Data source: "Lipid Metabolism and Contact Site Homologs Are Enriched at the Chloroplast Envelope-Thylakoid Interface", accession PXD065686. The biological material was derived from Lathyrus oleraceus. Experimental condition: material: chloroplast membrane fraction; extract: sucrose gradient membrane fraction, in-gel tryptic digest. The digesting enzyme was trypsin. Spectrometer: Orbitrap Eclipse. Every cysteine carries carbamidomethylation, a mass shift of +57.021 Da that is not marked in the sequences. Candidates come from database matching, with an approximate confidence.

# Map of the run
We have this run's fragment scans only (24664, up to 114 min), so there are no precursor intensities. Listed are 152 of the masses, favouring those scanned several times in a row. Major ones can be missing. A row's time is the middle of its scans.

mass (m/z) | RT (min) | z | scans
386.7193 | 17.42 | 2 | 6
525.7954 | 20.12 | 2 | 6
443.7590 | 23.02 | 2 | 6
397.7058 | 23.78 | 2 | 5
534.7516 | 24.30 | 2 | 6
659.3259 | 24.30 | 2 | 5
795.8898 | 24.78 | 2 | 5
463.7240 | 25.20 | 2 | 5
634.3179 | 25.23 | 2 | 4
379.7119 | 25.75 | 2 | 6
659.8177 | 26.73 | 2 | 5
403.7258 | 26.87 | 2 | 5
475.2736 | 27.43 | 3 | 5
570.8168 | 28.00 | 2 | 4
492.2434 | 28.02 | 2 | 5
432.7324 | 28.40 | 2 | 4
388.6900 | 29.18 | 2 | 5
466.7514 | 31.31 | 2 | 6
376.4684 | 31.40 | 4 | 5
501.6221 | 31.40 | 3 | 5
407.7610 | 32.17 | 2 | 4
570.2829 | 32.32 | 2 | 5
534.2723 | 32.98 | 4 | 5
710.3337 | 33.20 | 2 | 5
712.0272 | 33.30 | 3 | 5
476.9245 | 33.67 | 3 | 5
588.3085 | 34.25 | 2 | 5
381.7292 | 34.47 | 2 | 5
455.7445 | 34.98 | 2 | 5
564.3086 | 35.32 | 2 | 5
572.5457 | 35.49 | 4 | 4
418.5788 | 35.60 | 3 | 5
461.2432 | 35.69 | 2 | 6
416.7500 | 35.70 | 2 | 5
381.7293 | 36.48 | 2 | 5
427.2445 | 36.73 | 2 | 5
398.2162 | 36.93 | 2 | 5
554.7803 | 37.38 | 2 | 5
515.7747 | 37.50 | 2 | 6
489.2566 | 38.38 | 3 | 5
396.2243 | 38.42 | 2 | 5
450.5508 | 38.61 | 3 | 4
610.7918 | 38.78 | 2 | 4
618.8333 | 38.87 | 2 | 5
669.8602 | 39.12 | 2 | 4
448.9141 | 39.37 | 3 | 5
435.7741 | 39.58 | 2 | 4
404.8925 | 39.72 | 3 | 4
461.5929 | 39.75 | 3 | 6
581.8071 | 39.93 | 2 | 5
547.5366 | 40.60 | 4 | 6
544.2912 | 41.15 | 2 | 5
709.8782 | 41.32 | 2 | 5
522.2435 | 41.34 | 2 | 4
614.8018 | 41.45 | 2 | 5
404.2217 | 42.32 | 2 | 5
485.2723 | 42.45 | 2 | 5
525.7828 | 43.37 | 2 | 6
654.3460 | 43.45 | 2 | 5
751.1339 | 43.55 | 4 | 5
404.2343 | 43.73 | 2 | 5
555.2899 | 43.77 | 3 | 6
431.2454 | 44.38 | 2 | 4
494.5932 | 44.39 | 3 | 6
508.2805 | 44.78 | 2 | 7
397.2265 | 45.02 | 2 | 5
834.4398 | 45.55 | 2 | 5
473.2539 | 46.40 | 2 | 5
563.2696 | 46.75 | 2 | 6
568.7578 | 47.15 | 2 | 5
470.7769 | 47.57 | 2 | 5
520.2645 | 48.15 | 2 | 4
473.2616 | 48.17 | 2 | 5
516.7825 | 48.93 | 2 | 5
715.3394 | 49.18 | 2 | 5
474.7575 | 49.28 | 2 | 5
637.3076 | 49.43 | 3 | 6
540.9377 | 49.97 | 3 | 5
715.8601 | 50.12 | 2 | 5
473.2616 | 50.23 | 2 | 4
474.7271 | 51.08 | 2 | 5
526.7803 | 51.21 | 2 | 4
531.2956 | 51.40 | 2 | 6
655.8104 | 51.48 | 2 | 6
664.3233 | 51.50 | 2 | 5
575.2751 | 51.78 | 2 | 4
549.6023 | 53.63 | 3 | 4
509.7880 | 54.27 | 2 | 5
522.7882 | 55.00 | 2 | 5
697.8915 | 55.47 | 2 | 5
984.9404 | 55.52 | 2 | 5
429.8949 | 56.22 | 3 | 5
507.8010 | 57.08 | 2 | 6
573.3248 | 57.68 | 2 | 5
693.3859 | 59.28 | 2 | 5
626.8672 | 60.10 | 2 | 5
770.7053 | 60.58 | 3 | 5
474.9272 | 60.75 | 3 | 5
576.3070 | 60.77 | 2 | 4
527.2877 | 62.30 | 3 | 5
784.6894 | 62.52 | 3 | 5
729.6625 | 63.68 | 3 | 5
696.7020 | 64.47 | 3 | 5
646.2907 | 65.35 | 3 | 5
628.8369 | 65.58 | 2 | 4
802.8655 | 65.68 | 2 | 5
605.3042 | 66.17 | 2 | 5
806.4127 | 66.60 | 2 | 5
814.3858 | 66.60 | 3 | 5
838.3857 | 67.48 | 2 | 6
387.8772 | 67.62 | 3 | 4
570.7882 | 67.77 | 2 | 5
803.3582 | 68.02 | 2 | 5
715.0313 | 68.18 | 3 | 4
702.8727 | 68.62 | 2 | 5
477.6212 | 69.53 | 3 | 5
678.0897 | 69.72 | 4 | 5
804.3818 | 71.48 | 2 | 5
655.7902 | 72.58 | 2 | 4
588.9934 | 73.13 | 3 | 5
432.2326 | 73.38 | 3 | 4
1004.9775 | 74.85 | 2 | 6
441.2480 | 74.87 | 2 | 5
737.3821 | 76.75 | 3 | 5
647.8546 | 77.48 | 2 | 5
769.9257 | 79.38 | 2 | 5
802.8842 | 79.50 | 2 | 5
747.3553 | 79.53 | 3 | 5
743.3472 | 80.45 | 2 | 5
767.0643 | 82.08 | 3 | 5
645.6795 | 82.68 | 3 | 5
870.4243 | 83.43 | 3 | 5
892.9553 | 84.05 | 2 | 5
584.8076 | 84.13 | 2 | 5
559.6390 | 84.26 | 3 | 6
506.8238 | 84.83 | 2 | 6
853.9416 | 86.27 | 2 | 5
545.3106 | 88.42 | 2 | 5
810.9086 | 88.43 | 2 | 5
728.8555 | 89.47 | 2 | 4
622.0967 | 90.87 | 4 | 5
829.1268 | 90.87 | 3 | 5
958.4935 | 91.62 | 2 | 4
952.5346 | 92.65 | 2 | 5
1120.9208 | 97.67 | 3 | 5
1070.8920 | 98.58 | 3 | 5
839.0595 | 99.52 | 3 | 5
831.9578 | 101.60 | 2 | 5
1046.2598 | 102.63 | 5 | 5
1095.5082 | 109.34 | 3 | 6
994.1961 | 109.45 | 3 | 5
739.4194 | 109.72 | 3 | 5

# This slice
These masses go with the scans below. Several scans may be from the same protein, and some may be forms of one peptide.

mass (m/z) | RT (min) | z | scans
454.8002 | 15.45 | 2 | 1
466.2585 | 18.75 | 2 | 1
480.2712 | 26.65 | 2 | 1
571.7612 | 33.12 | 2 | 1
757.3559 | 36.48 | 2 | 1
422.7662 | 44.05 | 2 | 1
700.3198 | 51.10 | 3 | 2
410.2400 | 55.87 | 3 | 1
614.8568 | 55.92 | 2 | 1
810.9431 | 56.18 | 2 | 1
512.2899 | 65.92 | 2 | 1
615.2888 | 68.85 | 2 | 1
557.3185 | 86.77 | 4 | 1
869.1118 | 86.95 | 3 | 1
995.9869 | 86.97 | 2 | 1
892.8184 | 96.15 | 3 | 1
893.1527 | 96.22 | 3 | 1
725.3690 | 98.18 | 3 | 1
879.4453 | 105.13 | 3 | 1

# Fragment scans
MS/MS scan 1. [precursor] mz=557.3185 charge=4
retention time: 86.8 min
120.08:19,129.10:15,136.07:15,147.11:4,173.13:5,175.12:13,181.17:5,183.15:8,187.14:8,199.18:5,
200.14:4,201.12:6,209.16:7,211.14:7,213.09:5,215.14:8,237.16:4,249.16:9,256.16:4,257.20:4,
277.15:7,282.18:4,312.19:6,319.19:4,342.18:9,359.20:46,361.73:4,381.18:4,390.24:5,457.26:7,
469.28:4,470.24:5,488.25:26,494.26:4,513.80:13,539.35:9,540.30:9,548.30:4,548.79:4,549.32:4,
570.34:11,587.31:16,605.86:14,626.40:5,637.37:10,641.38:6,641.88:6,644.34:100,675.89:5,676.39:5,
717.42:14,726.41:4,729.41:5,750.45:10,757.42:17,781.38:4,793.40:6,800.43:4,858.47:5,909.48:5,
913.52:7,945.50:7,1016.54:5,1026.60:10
What each peak is: b2++ = 129.10, Y immonium = 136.07, y1 = 175.12, int. TL-CO = 187.14, int. PD = 213.09, int. TL = 215.14, int. IY-CO = 249.16, int. LAA = 256.16, b2 = 257.20, int. IY = 277.15, int. PAI = 282.18, b6++ = 319.19, y3-NH3 = 342.18, y3 = 359.20, int. PDPA = 381.18, int. IYL = 390.24, b8++ = 457.26, b4 = 469.28, y4-H2O = 470.24, y4 = 488.25, int. PDPAI = 494.26, b9++ = 513.80, b10++ = 570.34, y5 = 587.31, b11++ = 605.86, b6 = 637.37, b12++ = 641.38, b12++ M+1 = 641.88, y6 = 644.34, b13-H2O++ = 675.89, b13-NH3++ = 676.39, b14-H2O++ = 726.41, b7 = 750.45, y7 = 757.42, y8 = 858.47, b8 = 913.52, y9 = 945.50, y10 = 1016.54, b9 = 1026.60
Leading candidate: KKPDPAIYLLAASTLGVEPSR
Reliability: 99%

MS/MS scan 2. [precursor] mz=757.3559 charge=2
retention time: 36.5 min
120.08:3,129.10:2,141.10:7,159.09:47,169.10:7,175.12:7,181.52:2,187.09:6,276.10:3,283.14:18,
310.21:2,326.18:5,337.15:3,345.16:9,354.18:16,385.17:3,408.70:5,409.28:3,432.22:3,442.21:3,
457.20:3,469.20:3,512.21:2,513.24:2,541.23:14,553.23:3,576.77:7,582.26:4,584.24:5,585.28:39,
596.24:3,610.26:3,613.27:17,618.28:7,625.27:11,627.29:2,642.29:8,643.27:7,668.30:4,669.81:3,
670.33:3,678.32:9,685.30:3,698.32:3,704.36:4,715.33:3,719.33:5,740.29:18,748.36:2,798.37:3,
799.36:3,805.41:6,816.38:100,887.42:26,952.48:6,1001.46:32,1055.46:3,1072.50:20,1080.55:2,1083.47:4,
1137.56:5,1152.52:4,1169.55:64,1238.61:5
What each peak is: int. PA-CO = 141.10, W immonium = 159.09, int. PA = 169.10, y1 = 175.12, int. PAN = 283.14, b3 = 345.16, int. PANA = 354.18, y7++ = 408.70, y3 = 432.22, b4 = 442.21, b5 = 513.24, y11-NH3++ = 576.77, y11++ = 585.28, b6-NH3 = 610.26, y5 = 618.28, b6 = 627.29, y12-NH3++ = 669.81, a7 = 670.33, y12++ = 678.32, b7 = 698.32, y6 = 719.33, y7-H2O = 798.37, y7-NH3 = 799.36, y7 = 816.38, y8 = 887.42, y9 = 1001.46, y10-NH3 = 1055.46, y10 = 1072.50, y11-NH3 = 1152.52, y11 = 1169.55
Leading candidate: TGWPANAPTGEQER
Reliability: 99%

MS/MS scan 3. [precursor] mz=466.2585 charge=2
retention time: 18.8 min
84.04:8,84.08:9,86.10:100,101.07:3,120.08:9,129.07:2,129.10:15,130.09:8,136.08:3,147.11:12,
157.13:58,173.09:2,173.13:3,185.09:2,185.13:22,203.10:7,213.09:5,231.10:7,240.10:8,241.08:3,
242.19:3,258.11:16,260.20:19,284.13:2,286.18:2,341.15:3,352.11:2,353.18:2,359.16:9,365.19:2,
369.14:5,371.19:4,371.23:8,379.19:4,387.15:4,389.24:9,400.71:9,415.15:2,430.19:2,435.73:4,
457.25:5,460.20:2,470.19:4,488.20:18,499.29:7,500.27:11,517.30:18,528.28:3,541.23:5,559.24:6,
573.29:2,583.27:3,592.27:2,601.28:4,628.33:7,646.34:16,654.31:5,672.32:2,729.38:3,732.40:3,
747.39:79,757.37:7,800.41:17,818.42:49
What each peak is: E-H2O immonium = 84.04, K-NH3 immonium = 84.08, L/I immonium = 86.10, Q immonium = 101.07, y1-H2O = 129.10, y1-NH3 = 130.09, y1 = 147.11, a2 = 157.13, int. AT = 173.09, b2 = 185.13, int. TE-CO = 203.10, int. TE-H2O = 213.09, int. TE = 231.10, int. EQ-H2O = 240.10, y2-H2O = 242.19, int. EQ = 258.11, y2 = 260.20, b3 = 286.18, int. TEQ-H2O = 341.15, int. QEL-H2O = 353.18, int. TEQ = 359.16, y6-H2O++ = 365.19, int. EQE-H2O = 369.14, int. QEL = 371.19, y3-H2O = 371.23, int. EQE = 387.15, y3 = 389.24, y7-H2O++ = 400.71, int. ATEQ = 430.19, p-H2O++ = 457.25, int. TEQE = 488.20, y4-H2O = 499.29, y4-NH3 = 500.27, y4 = 517.30, y5-H2O = 628.33, y5 = 646.34, b6-H2O = 654.31, b6 = 672.32, y6-H2O = 729.38, y6 = 747.39, y7-H2O = 800.41, y7 = 818.42
Leading candidate: LATEQELK
Reliability: 99%

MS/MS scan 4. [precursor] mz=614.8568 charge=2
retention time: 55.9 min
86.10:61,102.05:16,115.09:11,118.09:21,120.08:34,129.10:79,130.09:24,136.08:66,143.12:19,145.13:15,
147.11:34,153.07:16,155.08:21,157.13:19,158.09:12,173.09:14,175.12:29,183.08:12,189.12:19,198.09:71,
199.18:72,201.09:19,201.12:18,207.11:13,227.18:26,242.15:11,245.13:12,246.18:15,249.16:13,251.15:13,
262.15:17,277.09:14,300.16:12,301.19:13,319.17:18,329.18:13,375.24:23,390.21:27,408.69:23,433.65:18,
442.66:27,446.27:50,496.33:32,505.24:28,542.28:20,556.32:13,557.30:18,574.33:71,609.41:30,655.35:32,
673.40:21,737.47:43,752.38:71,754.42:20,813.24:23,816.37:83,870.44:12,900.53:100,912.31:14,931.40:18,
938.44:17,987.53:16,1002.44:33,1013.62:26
What each peak is: L/I immonium = 86.10, y1-H2O = 129.10, y1-NH3 = 130.09, Y immonium = 136.08, y1 = 147.11, b3-H2O = 198.09, y2 = 246.18, a4 = 301.19, b4 = 329.18, y4 = 496.33, int. YQLH = 542.28, y5 = 609.41, y6 = 737.47, b8 = 870.44, y7 = 900.53, y8 = 1013.62
Leading candidate: GSALYQLHLVK
Reliability: 99%

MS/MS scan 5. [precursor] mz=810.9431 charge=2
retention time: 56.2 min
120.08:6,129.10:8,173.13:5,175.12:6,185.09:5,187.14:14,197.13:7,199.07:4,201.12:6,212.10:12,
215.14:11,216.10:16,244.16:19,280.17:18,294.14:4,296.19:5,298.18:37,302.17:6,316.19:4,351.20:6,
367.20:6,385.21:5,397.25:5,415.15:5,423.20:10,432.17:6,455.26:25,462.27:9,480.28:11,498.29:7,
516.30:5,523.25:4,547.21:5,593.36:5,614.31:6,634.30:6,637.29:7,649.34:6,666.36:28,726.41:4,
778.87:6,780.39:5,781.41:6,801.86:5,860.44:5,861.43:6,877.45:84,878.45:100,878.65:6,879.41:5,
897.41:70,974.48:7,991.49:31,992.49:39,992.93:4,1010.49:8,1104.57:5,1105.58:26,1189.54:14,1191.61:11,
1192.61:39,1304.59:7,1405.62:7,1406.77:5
What each peak is: y1-H2O = 129.10, a2 = 187.14, b2-H2O = 197.13, b2 = 215.14, y2 = 244.16, b3-H2O = 298.18, int. TLS = 302.17, b3 = 316.19, int. NPNP = 423.20, y4 = 455.26, b5-H2O = 498.29, b5 = 516.30, int. PNPNPN = 634.30, y6-NH3 = 649.34, y6 = 666.36, b7-NH3 = 726.41, y7 = 780.39, y8-NH3 = 860.44, y8 = 877.45, y8 M+1 = 878.45, y9-NH3 = 974.48, y9 = 991.49, y9 M+1 = 992.49, y10 = 1104.57, y10 M+1 = 1105.58, y11 = 1191.61, y11 M+1 = 1192.61
Leading candidate: LTTLSLNPNPNPNPK selected as M+1
Reliability: 99%

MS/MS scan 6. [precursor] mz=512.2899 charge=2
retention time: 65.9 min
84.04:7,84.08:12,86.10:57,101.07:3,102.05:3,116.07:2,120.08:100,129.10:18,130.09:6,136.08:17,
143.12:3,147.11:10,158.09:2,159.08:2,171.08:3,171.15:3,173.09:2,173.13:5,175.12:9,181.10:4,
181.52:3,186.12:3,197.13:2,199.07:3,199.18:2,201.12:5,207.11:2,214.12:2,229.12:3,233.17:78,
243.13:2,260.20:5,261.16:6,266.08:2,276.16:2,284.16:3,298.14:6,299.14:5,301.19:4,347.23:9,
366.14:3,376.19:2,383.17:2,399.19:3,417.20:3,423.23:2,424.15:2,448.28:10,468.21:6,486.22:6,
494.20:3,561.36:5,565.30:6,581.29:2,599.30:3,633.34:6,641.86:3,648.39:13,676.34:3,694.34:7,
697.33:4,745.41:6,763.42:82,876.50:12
What each peak is: K-NH3 immonium = 84.08, L/I immonium = 86.10, F immonium = 120.08, y1-H2O = 129.10, y1-NH3 = 130.09, y1 = 147.11, int. SL-CO = 173.13, int. SL = 201.12, int. ID = 229.12, a2 = 233.17, y2 = 260.20, b2 = 261.16, y3 = 347.23, b3 = 376.19, int. DSLT = 417.20, y4 = 448.28, y5 = 561.36, y6 = 648.39, y7-H2O = 745.41, y7 = 763.42, y8 = 876.50
Leading candidate: FIDSLTSLK
Reliability: 99%

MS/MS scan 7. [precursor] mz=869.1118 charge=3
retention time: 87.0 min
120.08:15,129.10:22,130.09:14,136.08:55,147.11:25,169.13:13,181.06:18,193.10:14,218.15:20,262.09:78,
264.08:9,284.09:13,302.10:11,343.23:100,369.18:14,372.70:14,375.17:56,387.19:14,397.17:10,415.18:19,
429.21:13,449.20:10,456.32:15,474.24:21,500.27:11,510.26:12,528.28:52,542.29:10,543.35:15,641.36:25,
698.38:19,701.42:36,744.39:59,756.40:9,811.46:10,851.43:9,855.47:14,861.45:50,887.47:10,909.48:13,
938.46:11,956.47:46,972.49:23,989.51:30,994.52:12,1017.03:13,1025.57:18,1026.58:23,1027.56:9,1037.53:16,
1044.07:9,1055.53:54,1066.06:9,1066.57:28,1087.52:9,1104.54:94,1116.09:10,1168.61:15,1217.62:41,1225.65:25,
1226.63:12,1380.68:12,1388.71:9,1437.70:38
What each peak is: y1-H2O = 129.10, y1-NH3 = 130.09, Y immonium = 136.08, y1 = 147.11, b3-H2O = 284.09, b3 = 302.10, y3 = 343.23, a4 = 387.19, b4-H2O = 397.17, b4 = 415.18, int. KDGQ = 429.21, int. GYLD = 449.20, y4 = 456.32, b5-H2O = 510.26, y5 = 543.35, y7 = 701.42, y8 = 861.45, b9-H2O = 938.46, b9 = 956.47, y9-NH3 = 972.49, y9 = 989.51, b10-H2O = 1037.53, b10 = 1055.53, y10-NH3 = 1087.52, y10 = 1104.54, b11 = 1168.61, y11 = 1217.62, b12 = 1225.65, y12 = 1380.68, b13 = 1388.71, y13 = 1437.70
Leading candidate: EGDIIKDGQVIGYLDQCGTSLPVK
Reliability: 99%

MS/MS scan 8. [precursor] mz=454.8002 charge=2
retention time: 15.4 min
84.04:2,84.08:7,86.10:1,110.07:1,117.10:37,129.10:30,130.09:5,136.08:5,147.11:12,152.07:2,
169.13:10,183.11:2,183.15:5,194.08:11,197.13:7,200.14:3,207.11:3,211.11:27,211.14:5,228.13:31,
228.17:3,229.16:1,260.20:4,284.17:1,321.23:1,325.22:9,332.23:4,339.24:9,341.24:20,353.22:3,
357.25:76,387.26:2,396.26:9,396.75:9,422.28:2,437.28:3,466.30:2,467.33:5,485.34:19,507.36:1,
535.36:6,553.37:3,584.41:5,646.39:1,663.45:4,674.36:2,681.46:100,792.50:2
What each peak is: Q-NH3 immonium = 84.04, K-NH3 immonium = 84.08, L/I immonium = 86.10, y1-H2O = 129.10, y1-NH3 = 130.09, y1 = 147.11, int. PV-CO = 169.13, int. PL-CO = 183.15, int. PV = 197.13, a2 = 200.14, b2-NH3 = 211.11, int. PL = 211.14, b2 = 228.13, int. VK = 228.17, y2 = 260.20, int. PVK = 325.22, y3-H2O = 339.24, y6++ = 341.24, y3 = 357.25, y7-NH3++ = 396.75, int. PVKP = 422.28, y4-H2O = 467.33, y4 = 485.34, int. PVKPL = 535.36, y5 = 584.41, y6 = 681.46, y7-NH3 = 792.50
Leading candidate: VQPVKPLK
Reliability: 99%

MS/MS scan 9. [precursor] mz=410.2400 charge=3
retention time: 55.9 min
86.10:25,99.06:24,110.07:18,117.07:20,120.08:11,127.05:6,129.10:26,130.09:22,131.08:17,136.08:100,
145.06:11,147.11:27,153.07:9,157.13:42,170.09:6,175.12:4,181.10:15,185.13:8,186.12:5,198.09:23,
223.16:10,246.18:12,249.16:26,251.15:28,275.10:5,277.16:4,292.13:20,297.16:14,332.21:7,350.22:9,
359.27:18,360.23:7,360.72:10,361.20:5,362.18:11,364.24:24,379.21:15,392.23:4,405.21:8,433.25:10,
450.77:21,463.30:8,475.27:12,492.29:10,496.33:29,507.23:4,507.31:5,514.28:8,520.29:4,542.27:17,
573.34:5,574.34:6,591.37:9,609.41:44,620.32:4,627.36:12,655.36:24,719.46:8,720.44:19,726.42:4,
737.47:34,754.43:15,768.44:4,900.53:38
The same neutral mass as scan 4, at another charge and at about the same time. Recurring here: scan 4's y1, y2, y4, y5, y6 and y7.
What each peak is: L/I immonium = 86.10, H immonium = 110.07, a2 = 117.07, b2-H2O = 127.05, y1-H2O = 129.10, y1-NH3 = 130.09, Y immonium = 136.08, b2 = 145.06, y1 = 147.11, int. AL-CO = 157.13, int. AL = 185.13, b3-H2O = 198.09, int. LH-CO = 223.16, y2 = 246.18, int. LY-CO = 249.16, int. LH = 251.15, int. LY = 277.16, int. YQ = 292.13, int. HLV = 350.22, y3 = 359.27, y6-NH3++ = 360.72, int. LHL = 364.24, int. QLH = 379.21, int. LYQ = 405.21, y7++ = 450.77, int. LHLV = 463.30, int. QLHL = 492.29, y4 = 496.33, y8++ = 507.31, int. YQLH = 542.27, y5 = 609.41, y6-NH3 = 720.44, y6 = 737.47, y7 = 900.53
Leading candidate: GSALYQLHLVK
Reliability: 99%

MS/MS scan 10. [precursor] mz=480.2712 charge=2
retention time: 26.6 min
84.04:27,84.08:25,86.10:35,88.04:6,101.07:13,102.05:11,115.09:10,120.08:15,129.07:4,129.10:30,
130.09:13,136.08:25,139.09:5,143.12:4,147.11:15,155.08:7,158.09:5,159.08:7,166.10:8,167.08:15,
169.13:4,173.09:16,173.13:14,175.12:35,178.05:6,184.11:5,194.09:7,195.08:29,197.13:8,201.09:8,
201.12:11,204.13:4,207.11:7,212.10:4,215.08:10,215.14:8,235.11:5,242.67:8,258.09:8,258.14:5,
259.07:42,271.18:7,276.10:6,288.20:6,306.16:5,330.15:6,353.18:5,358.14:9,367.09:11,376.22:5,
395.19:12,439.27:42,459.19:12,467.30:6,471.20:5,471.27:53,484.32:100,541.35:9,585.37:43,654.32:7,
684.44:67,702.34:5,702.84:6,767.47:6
What each peak is: Q-NH3 immonium = 84.04, L/I immonium = 86.10, a1 = 101.07, y1-NH3 = 158.09, int. PV-CO = 169.13, int. VT-CO = 173.13, y1 = 175.12, int. PV = 197.13, int. VT = 201.12, b2-CH4SO = 212.10, y4++ = 242.67, b2-H2O = 258.09, b2-NH3 = 259.07, y2-NH3 = 271.18, b2 = 276.10, y2 = 288.20, b3-NH3 = 358.14, b4-NH3 = 459.19, y4-NH3 = 467.30, p-H2O++ = 471.27, y4 = 484.32, y5 = 585.37, b6-H2O = 654.32, y6 = 684.44, y7-CH4SO = 767.47
Leading candidate: QM(ox)VTPVIR
Reliability: 99%

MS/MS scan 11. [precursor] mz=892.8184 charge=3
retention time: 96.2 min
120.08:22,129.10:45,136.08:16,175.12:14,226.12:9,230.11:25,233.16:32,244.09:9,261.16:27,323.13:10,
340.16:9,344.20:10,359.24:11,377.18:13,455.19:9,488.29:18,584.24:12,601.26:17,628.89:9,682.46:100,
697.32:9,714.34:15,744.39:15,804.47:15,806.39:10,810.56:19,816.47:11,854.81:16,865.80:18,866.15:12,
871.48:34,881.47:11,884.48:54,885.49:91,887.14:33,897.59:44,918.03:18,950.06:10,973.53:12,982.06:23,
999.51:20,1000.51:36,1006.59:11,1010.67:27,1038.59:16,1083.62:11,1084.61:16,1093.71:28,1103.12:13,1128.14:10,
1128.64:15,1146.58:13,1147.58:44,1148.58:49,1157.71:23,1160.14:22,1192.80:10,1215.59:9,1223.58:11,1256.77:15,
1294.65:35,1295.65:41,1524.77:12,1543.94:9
What each peak is: Y immonium = 136.08, y1 = 175.12, b3-H2O = 340.16, y3 = 359.24, b4-NH3 = 455.19, b5-NH3 = 584.24, b5 = 601.26, y11++ = 628.89, y6 = 682.46, b6-NH3 = 697.32, b6 = 714.34, y14++ = 804.47, y7 = 810.56, y21+++ = 816.47, p-CH4SO+++ = 871.48, p-NH3+++ = 887.14, y8 = 897.59, y16++ = 918.03, y17-CH4SO++ = 950.06, y17-NH3++ = 973.53, y17++ = 982.06, y9 = 1010.67, y18++ = 1038.59, y10-CH4SO = 1093.71, y19++ = 1103.12, y20-CH4SO++ = 1128.14, y20-CH4SO++ M+1 = 1128.64, y10 = 1157.71, y20++ = 1160.14, y11 = 1256.77
Leading candidate: DNKNEIQNLSTYVM(ox)LSKPILALR
Reliability: 99%
Another precursor seems to contribute: IFTQFFDPEGIAAAQK (2+), giving b2 = 261.16, y5 = 488.29, y9 = 884.48, y10 = 999.51, y11 = 1146.58

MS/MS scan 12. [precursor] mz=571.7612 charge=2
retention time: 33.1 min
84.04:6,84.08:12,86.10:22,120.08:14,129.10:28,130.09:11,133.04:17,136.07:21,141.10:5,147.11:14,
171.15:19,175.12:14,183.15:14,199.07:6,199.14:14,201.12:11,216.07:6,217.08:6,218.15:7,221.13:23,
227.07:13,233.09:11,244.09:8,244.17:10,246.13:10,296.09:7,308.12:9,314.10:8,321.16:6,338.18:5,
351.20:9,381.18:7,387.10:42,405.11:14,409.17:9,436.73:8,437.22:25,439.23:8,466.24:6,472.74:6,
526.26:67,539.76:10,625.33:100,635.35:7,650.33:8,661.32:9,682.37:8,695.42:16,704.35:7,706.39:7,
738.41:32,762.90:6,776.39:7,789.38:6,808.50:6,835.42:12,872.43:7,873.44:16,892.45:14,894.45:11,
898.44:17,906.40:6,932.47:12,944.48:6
What each peak is: E-H2O immonium = 84.04, L/I immonium = 86.10, C(cam) immonium = 133.04, Y immonium = 136.07, y1 = 175.12, a2 = 217.08, b2-H2O = 227.07, y2-NH3 = 321.16, y2 = 338.18, b3-H2O = 387.10, b3 = 405.11, y3 = 439.23, y4 = 526.26, y5 = 625.33, y6 = 738.41, y7 = 898.44
Leading candidate: EDCIVSTYR
Reliability: 99%

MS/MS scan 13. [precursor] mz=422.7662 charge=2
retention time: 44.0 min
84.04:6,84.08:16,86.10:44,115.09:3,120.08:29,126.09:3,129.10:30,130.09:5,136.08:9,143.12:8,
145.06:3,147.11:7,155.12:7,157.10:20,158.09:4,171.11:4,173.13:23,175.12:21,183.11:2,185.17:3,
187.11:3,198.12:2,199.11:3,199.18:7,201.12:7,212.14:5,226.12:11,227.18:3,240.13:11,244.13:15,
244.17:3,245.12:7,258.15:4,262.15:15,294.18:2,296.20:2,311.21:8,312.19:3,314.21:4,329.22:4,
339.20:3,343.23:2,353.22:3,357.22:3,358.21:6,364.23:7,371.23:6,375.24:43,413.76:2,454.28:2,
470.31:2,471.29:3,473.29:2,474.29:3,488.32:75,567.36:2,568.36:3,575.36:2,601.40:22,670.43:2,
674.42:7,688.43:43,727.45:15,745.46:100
What each peak is: L/I immonium = 86.10, a2 = 129.10, int. GS = 145.06, b2 = 157.10, y1-NH3 = 158.09, int. SL-CO = 173.13, y1 = 175.12, int. SL-H2O = 183.11, int. LL-CO = 199.18, int. SL = 201.12, b3-H2O = 226.12, int. LL = 227.18, int. GSL-H2O = 240.13, b3 = 244.13, y2-NH3 = 245.12, int. GSL = 258.15, y2 = 262.15, int. SLL-H2O = 296.20, int. SLL = 314.21, b4-H2O = 339.20, y3-NH3 = 358.21, y7-H2O++ = 364.23, int. GSLL = 371.23, y3 = 375.24, p-H2O++ = 413.76, y4-H2O = 470.31, y4-NH3 = 471.29, y4 = 488.32, y5 = 601.40, y6 = 688.43, y7-H2O = 727.45, y7 = 745.46
Leading candidate: VGSLLLSR
Reliability: 99%

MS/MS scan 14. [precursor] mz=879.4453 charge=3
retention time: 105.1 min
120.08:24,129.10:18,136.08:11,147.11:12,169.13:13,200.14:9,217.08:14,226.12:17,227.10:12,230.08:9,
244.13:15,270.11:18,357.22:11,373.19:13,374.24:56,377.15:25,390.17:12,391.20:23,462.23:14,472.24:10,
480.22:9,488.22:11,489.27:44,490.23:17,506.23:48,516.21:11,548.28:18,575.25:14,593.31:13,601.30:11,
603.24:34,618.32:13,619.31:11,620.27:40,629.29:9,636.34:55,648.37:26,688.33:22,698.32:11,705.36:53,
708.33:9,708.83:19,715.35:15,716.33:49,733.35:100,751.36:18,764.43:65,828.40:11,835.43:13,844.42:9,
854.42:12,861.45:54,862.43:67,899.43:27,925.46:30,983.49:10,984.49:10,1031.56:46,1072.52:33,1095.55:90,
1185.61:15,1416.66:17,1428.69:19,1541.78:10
What each peak is: F immonium = 120.08, y1-H2O = 129.10, y1 = 147.11, b4 = 480.22, y11++ = 548.28, b5 = 593.31, y8 = 828.40, y9-CH4SO = 835.43, b8 = 854.42, y9 = 899.43, b9 = 925.46, y11-CH4SO = 1031.56, b10 = 1072.52, y11 = 1095.55, b11 = 1185.61, b14 = 1428.69, b15 = 1541.78
Leading candidate: EHNVLGGFAFIGEGIPVATGAAFSM(ox)K
Reliability: 90%

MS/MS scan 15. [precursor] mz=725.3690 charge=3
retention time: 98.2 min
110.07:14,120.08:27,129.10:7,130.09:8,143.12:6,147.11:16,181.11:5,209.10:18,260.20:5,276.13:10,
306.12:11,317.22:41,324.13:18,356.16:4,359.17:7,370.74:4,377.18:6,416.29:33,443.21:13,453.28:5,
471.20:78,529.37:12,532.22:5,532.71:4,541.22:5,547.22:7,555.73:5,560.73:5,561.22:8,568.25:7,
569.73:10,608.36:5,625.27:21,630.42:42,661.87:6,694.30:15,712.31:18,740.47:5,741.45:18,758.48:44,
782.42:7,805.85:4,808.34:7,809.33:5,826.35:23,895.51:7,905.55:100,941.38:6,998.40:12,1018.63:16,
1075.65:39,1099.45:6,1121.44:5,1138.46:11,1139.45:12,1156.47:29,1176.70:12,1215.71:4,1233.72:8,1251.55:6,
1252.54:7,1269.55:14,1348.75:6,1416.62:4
What each peak is: none made
Leading candidate: not identified

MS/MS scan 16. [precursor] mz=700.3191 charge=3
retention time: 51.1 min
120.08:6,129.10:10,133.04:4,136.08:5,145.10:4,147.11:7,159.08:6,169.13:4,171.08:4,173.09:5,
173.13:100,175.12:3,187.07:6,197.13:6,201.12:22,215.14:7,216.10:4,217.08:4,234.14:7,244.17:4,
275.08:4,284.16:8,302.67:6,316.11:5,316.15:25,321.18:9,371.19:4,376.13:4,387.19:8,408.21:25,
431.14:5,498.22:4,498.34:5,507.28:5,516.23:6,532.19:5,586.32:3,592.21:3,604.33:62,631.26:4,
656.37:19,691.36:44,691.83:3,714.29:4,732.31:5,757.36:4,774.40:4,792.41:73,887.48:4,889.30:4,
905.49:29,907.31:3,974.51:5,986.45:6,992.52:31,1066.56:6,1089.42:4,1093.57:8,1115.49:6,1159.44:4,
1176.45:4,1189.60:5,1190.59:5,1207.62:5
What each peak is: y1-H2O = 129.10, C(cam) immonium = 133.04, y1 = 147.11, int. DA-CO = 159.08, int. PV-CO = 169.13, a2 = 173.13, int. DA = 187.07, int. PV = 197.13, b2 = 201.12, int. LT = 215.14, int. NT = 216.10, int. DT = 217.08, y2 = 234.14, int. CN = 275.08, int. SPV = 284.16, y6++ = 302.67, int. DAE = 316.11, b3 = 316.15, y3 = 321.18, int. SPVS = 371.19, int. TCN = 376.13, b4 = 387.19, y4 = 408.21, int. DAED = 431.14, b5-H2O = 498.22, y5 = 507.28, b5 = 516.23, y6-H2O = 586.32, y6 = 604.33, b6 = 631.26, y7 = 691.36, b7-H2O = 714.29, b7 = 732.31, y8-H2O = 774.40, y8 = 792.41, y9-H2O = 887.48, y9 = 905.49, y10-H2O = 974.51, y10 = 992.52, b10-H2O = 1089.42, y11 = 1093.57, b11-H2O = 1176.45, y12-H2O = 1189.60, y12-NH3 = 1190.59, y12 = 1207.62
Leading candidate: SLDAEDTCNTSLTSPVSSSK
Reliability: 99%

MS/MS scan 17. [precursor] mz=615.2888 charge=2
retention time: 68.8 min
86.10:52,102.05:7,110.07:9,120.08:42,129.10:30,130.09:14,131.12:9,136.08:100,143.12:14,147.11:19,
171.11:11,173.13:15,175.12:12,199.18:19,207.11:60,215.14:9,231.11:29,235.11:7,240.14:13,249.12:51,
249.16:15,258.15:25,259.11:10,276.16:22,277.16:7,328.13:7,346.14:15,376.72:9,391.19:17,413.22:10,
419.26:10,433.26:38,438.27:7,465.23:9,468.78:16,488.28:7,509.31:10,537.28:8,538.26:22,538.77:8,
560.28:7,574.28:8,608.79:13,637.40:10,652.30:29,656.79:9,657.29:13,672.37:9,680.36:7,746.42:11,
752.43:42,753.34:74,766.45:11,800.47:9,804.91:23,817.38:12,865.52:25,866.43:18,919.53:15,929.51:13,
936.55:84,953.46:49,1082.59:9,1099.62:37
What each peak is: L/I immonium = 86.10, a1 = 102.05, F immonium = 120.08, y1-H2O = 129.10, y1-NH3 = 130.09, y1 = 147.11, a2 = 249.12, y2-H2O = 258.15, b2-H2O = 259.11, y2 = 276.16, b3-H2O = 346.14, y3 = 391.19, y4 = 538.26, b5-H2O = 560.28, y5 = 652.30, y6 = 753.34, y7 = 866.43, y8 = 953.46
Leading candidate: EFSLTNFDEK
Reliability: 99%

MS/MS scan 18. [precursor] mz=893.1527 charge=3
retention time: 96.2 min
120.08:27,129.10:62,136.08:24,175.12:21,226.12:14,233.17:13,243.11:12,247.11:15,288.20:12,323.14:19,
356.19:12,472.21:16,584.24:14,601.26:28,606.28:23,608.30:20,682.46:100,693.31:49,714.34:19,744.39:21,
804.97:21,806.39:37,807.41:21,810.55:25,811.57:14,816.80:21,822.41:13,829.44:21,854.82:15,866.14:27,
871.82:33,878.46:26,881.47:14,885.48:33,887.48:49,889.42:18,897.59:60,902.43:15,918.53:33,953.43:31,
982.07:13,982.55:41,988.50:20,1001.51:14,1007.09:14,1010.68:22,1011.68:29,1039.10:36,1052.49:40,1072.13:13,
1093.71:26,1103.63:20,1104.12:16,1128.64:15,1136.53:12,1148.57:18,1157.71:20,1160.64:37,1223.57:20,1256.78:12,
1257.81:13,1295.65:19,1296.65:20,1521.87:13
Against scan 11, the neutral mass is about 1.00 Da heavier. Recurring here: scan 11's b6, y1, y6, y7, y8, y9, y10 and y11. Shifted by that mass, divided by the ion's charge: that scan's y16++ to 918.53, y17++ to 982.55, y18++ to 1039.10, y20++ to 1160.64.
What each peak is: Y immonium = 136.08, y1 = 175.12, y2 = 288.20, b4 = 472.21, b5-NH3 = 584.24, b5 = 601.26, y6 = 682.46, b6 = 714.34, y7 = 810.55, p-CH4SO+++ = 871.82, p-NH3+++ = 887.48, y8 = 897.59, y16++ = 918.53, y17++ = 982.55, y18-CH4SO++ = 1007.09, y9 = 1010.68, y18++ = 1039.10, b9-H2O = 1052.49, y10-CH4SO = 1093.71, y20-CH4SO++ = 1128.64, y10 = 1157.71, y20++ = 1160.64, y11 = 1256.78
Leading candidate: DNKNEIQN(deam)LSTYVM(ox)LSKPILALR
Reliability: 55%
Competing matches: DNKNEIQNLSTYVM(ox)LSKPILALR selected as M+1, probability 25%; DNKNEIQ(deam)NLSTYVM(ox)LSKPILALR, probability 5%
The extra dalton could be deamidation or an isotope peak.

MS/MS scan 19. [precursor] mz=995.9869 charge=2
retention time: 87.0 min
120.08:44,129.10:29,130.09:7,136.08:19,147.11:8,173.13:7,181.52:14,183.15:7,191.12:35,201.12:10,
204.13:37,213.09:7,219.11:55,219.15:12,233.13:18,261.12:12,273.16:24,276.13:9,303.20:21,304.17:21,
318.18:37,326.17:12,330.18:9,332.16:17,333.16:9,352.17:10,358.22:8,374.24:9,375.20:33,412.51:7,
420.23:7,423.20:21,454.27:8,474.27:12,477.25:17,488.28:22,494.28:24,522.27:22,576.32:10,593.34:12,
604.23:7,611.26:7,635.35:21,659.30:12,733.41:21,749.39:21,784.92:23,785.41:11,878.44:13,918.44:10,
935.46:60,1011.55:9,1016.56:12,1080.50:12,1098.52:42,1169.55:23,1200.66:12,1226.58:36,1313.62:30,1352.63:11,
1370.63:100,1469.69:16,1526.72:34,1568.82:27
What each peak is: F immonium = 120.08, y1-H2O = 129.10, y1-NH3 = 130.09, Y immonium = 136.08, y1 = 147.11, a2 = 191.12, y2 = 204.13, b2 = 219.11, y3 = 303.20, int. VFG = 304.17, b3 = 318.18, int. FNA = 333.16, y4 = 374.24, int. AVFG = 375.20, y5 = 488.28, a5 = 494.28, b5 = 522.27, y6 = 635.35, y7 = 749.39, y8 = 878.44, y9-NH3 = 918.44, y9 = 935.46, y10 = 1098.52, y11 = 1169.55, y12 = 1226.58, y13 = 1313.62, y14-H2O = 1352.63, y14 = 1370.63, y15 = 1469.69, y16 = 1526.72
Leading candidate: FAVFGVGSGAYGENFNAVGK
Reliability: 99%

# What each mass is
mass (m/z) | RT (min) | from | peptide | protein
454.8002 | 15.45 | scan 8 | VQPVKPLK | Variant 2, Protein NEOXANTHIN-DEFICIENT 1 (A0A9D5BDR4)
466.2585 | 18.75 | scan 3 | LATEQELK | Pyruvate dehydrogenase E1 component subunit alpha (A0A9D4XLG9)
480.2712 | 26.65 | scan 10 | QM(ox)VTPVIR | tRNA 4-demethylwyosine synthase (AdoMet-dependent) (A0A9D4W1X3)
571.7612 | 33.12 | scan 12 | EDCIVSTYR | Pyruvate dehydrogenase E1 component subunit alpha (A0A9D4XLG9)
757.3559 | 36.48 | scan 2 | TGWPANAPTGEQER | Uncharacterized protein (A0A9D4WUV4)
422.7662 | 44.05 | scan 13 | VGSLLLSR | tRNA 4-demethylwyosine synthase (AdoMet-dependent) (A0A9D4W1X3)
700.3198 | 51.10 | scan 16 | SLDAEDTCNTSLTSPVSSSK | Variant 2, Protein NEOXANTHIN-DEFICIENT 1 (A0A9D5BDR4)
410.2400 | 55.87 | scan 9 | GSALYQLHLVK | Variant 2, Protein NEOXANTHIN-DEFICIENT 1 (A0A9D5BDR4)
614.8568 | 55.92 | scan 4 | GSALYQLHLVK | Variant 2, Protein NEOXANTHIN-DEFICIENT 1 (A0A9D5BDR4)
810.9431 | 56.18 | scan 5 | LTTLSLNPNPNPNPK selected as M+1 | tRNA 4-demethylwyosine synthase (AdoMet-dependent) (A0A9D4W1X3)
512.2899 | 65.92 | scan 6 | FIDSLTSLK | tRNA 4-demethylwyosine synthase (AdoMet-dependent) (A0A9D4W1X3)
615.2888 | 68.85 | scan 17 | EFSLTNFDEK | Variant 2, Protein NEOXANTHIN-DEFICIENT 1 (A0A9D5BDR4)
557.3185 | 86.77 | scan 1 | KKPDPAIYLLAASTLGVEPSR | Uncharacterized protein (A0A9D4WUV4)
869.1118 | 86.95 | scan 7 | EGDIIKDGQVIGYLDQCGTSLPVK | Lipoyl-binding domain-containing protein (A0A9D5B838)
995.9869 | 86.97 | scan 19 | FAVFGVGSGAYGENFNAVGK | tRNA 4-demethylwyosine synthase (AdoMet-dependent) (A0A9D4W1X3)
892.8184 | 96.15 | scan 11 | DNKNEIQNLSTYVM(ox)LSKPILALR | Variant 2, Protein NEOXANTHIN-DEFICIENT 1 (A0A9D5BDR4)
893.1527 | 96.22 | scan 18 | DNKNEIQN(deam)LSTYVM(ox)LSKPILALR (uncertain) | Variant 2, Protein NEOXANTHIN-DEFICIENT 1 (A0A9D5BDR4)
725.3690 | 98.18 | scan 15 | unlabelled | -
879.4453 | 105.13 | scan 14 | EHNVLGGFAFIGEGIPVATGAAFSM(ox)K | Pyruvate dehydrogenase E1 component subunit alpha (A0A9D4XLG9)

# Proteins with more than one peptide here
- Scans 1 and 2: 2 peptides of Uncharacterized protein (KIW84_054080, A0A9D4WUV4). These scans cover residues 148-161 and 243-263 of its 330 residues.
- Scans 3, 12 and 14: 3 peptides of Pyruvate dehydrogenase E1 component subunit alpha (KIW84_045578, A0A9D4XLG9). These scans cover residues 138-146, 186-211 and 365-372 of its 433 residues.
- Scans 4, 8, 9, 11, 16, 17 and 18: 5 peptides of Variant 2, Protein NEOXANTHIN-DEFICIENT 1 (KIW84_010045, A0A9D5BDR4). These scans cover residues 56-66, 188-207, 244-251, 255-264 and 282-304 of its 334 residues.
- Scans 5, 6, 10, 13 and 19: 5 peptides of tRNA 4-demethylwyosine synthase (AdoMet-dependent) (KIW84_060206, A0A9D4W1X3). These scans cover residues 35-49, 128-135, 138-157, 268-275 and 470-478 of its 644 residues.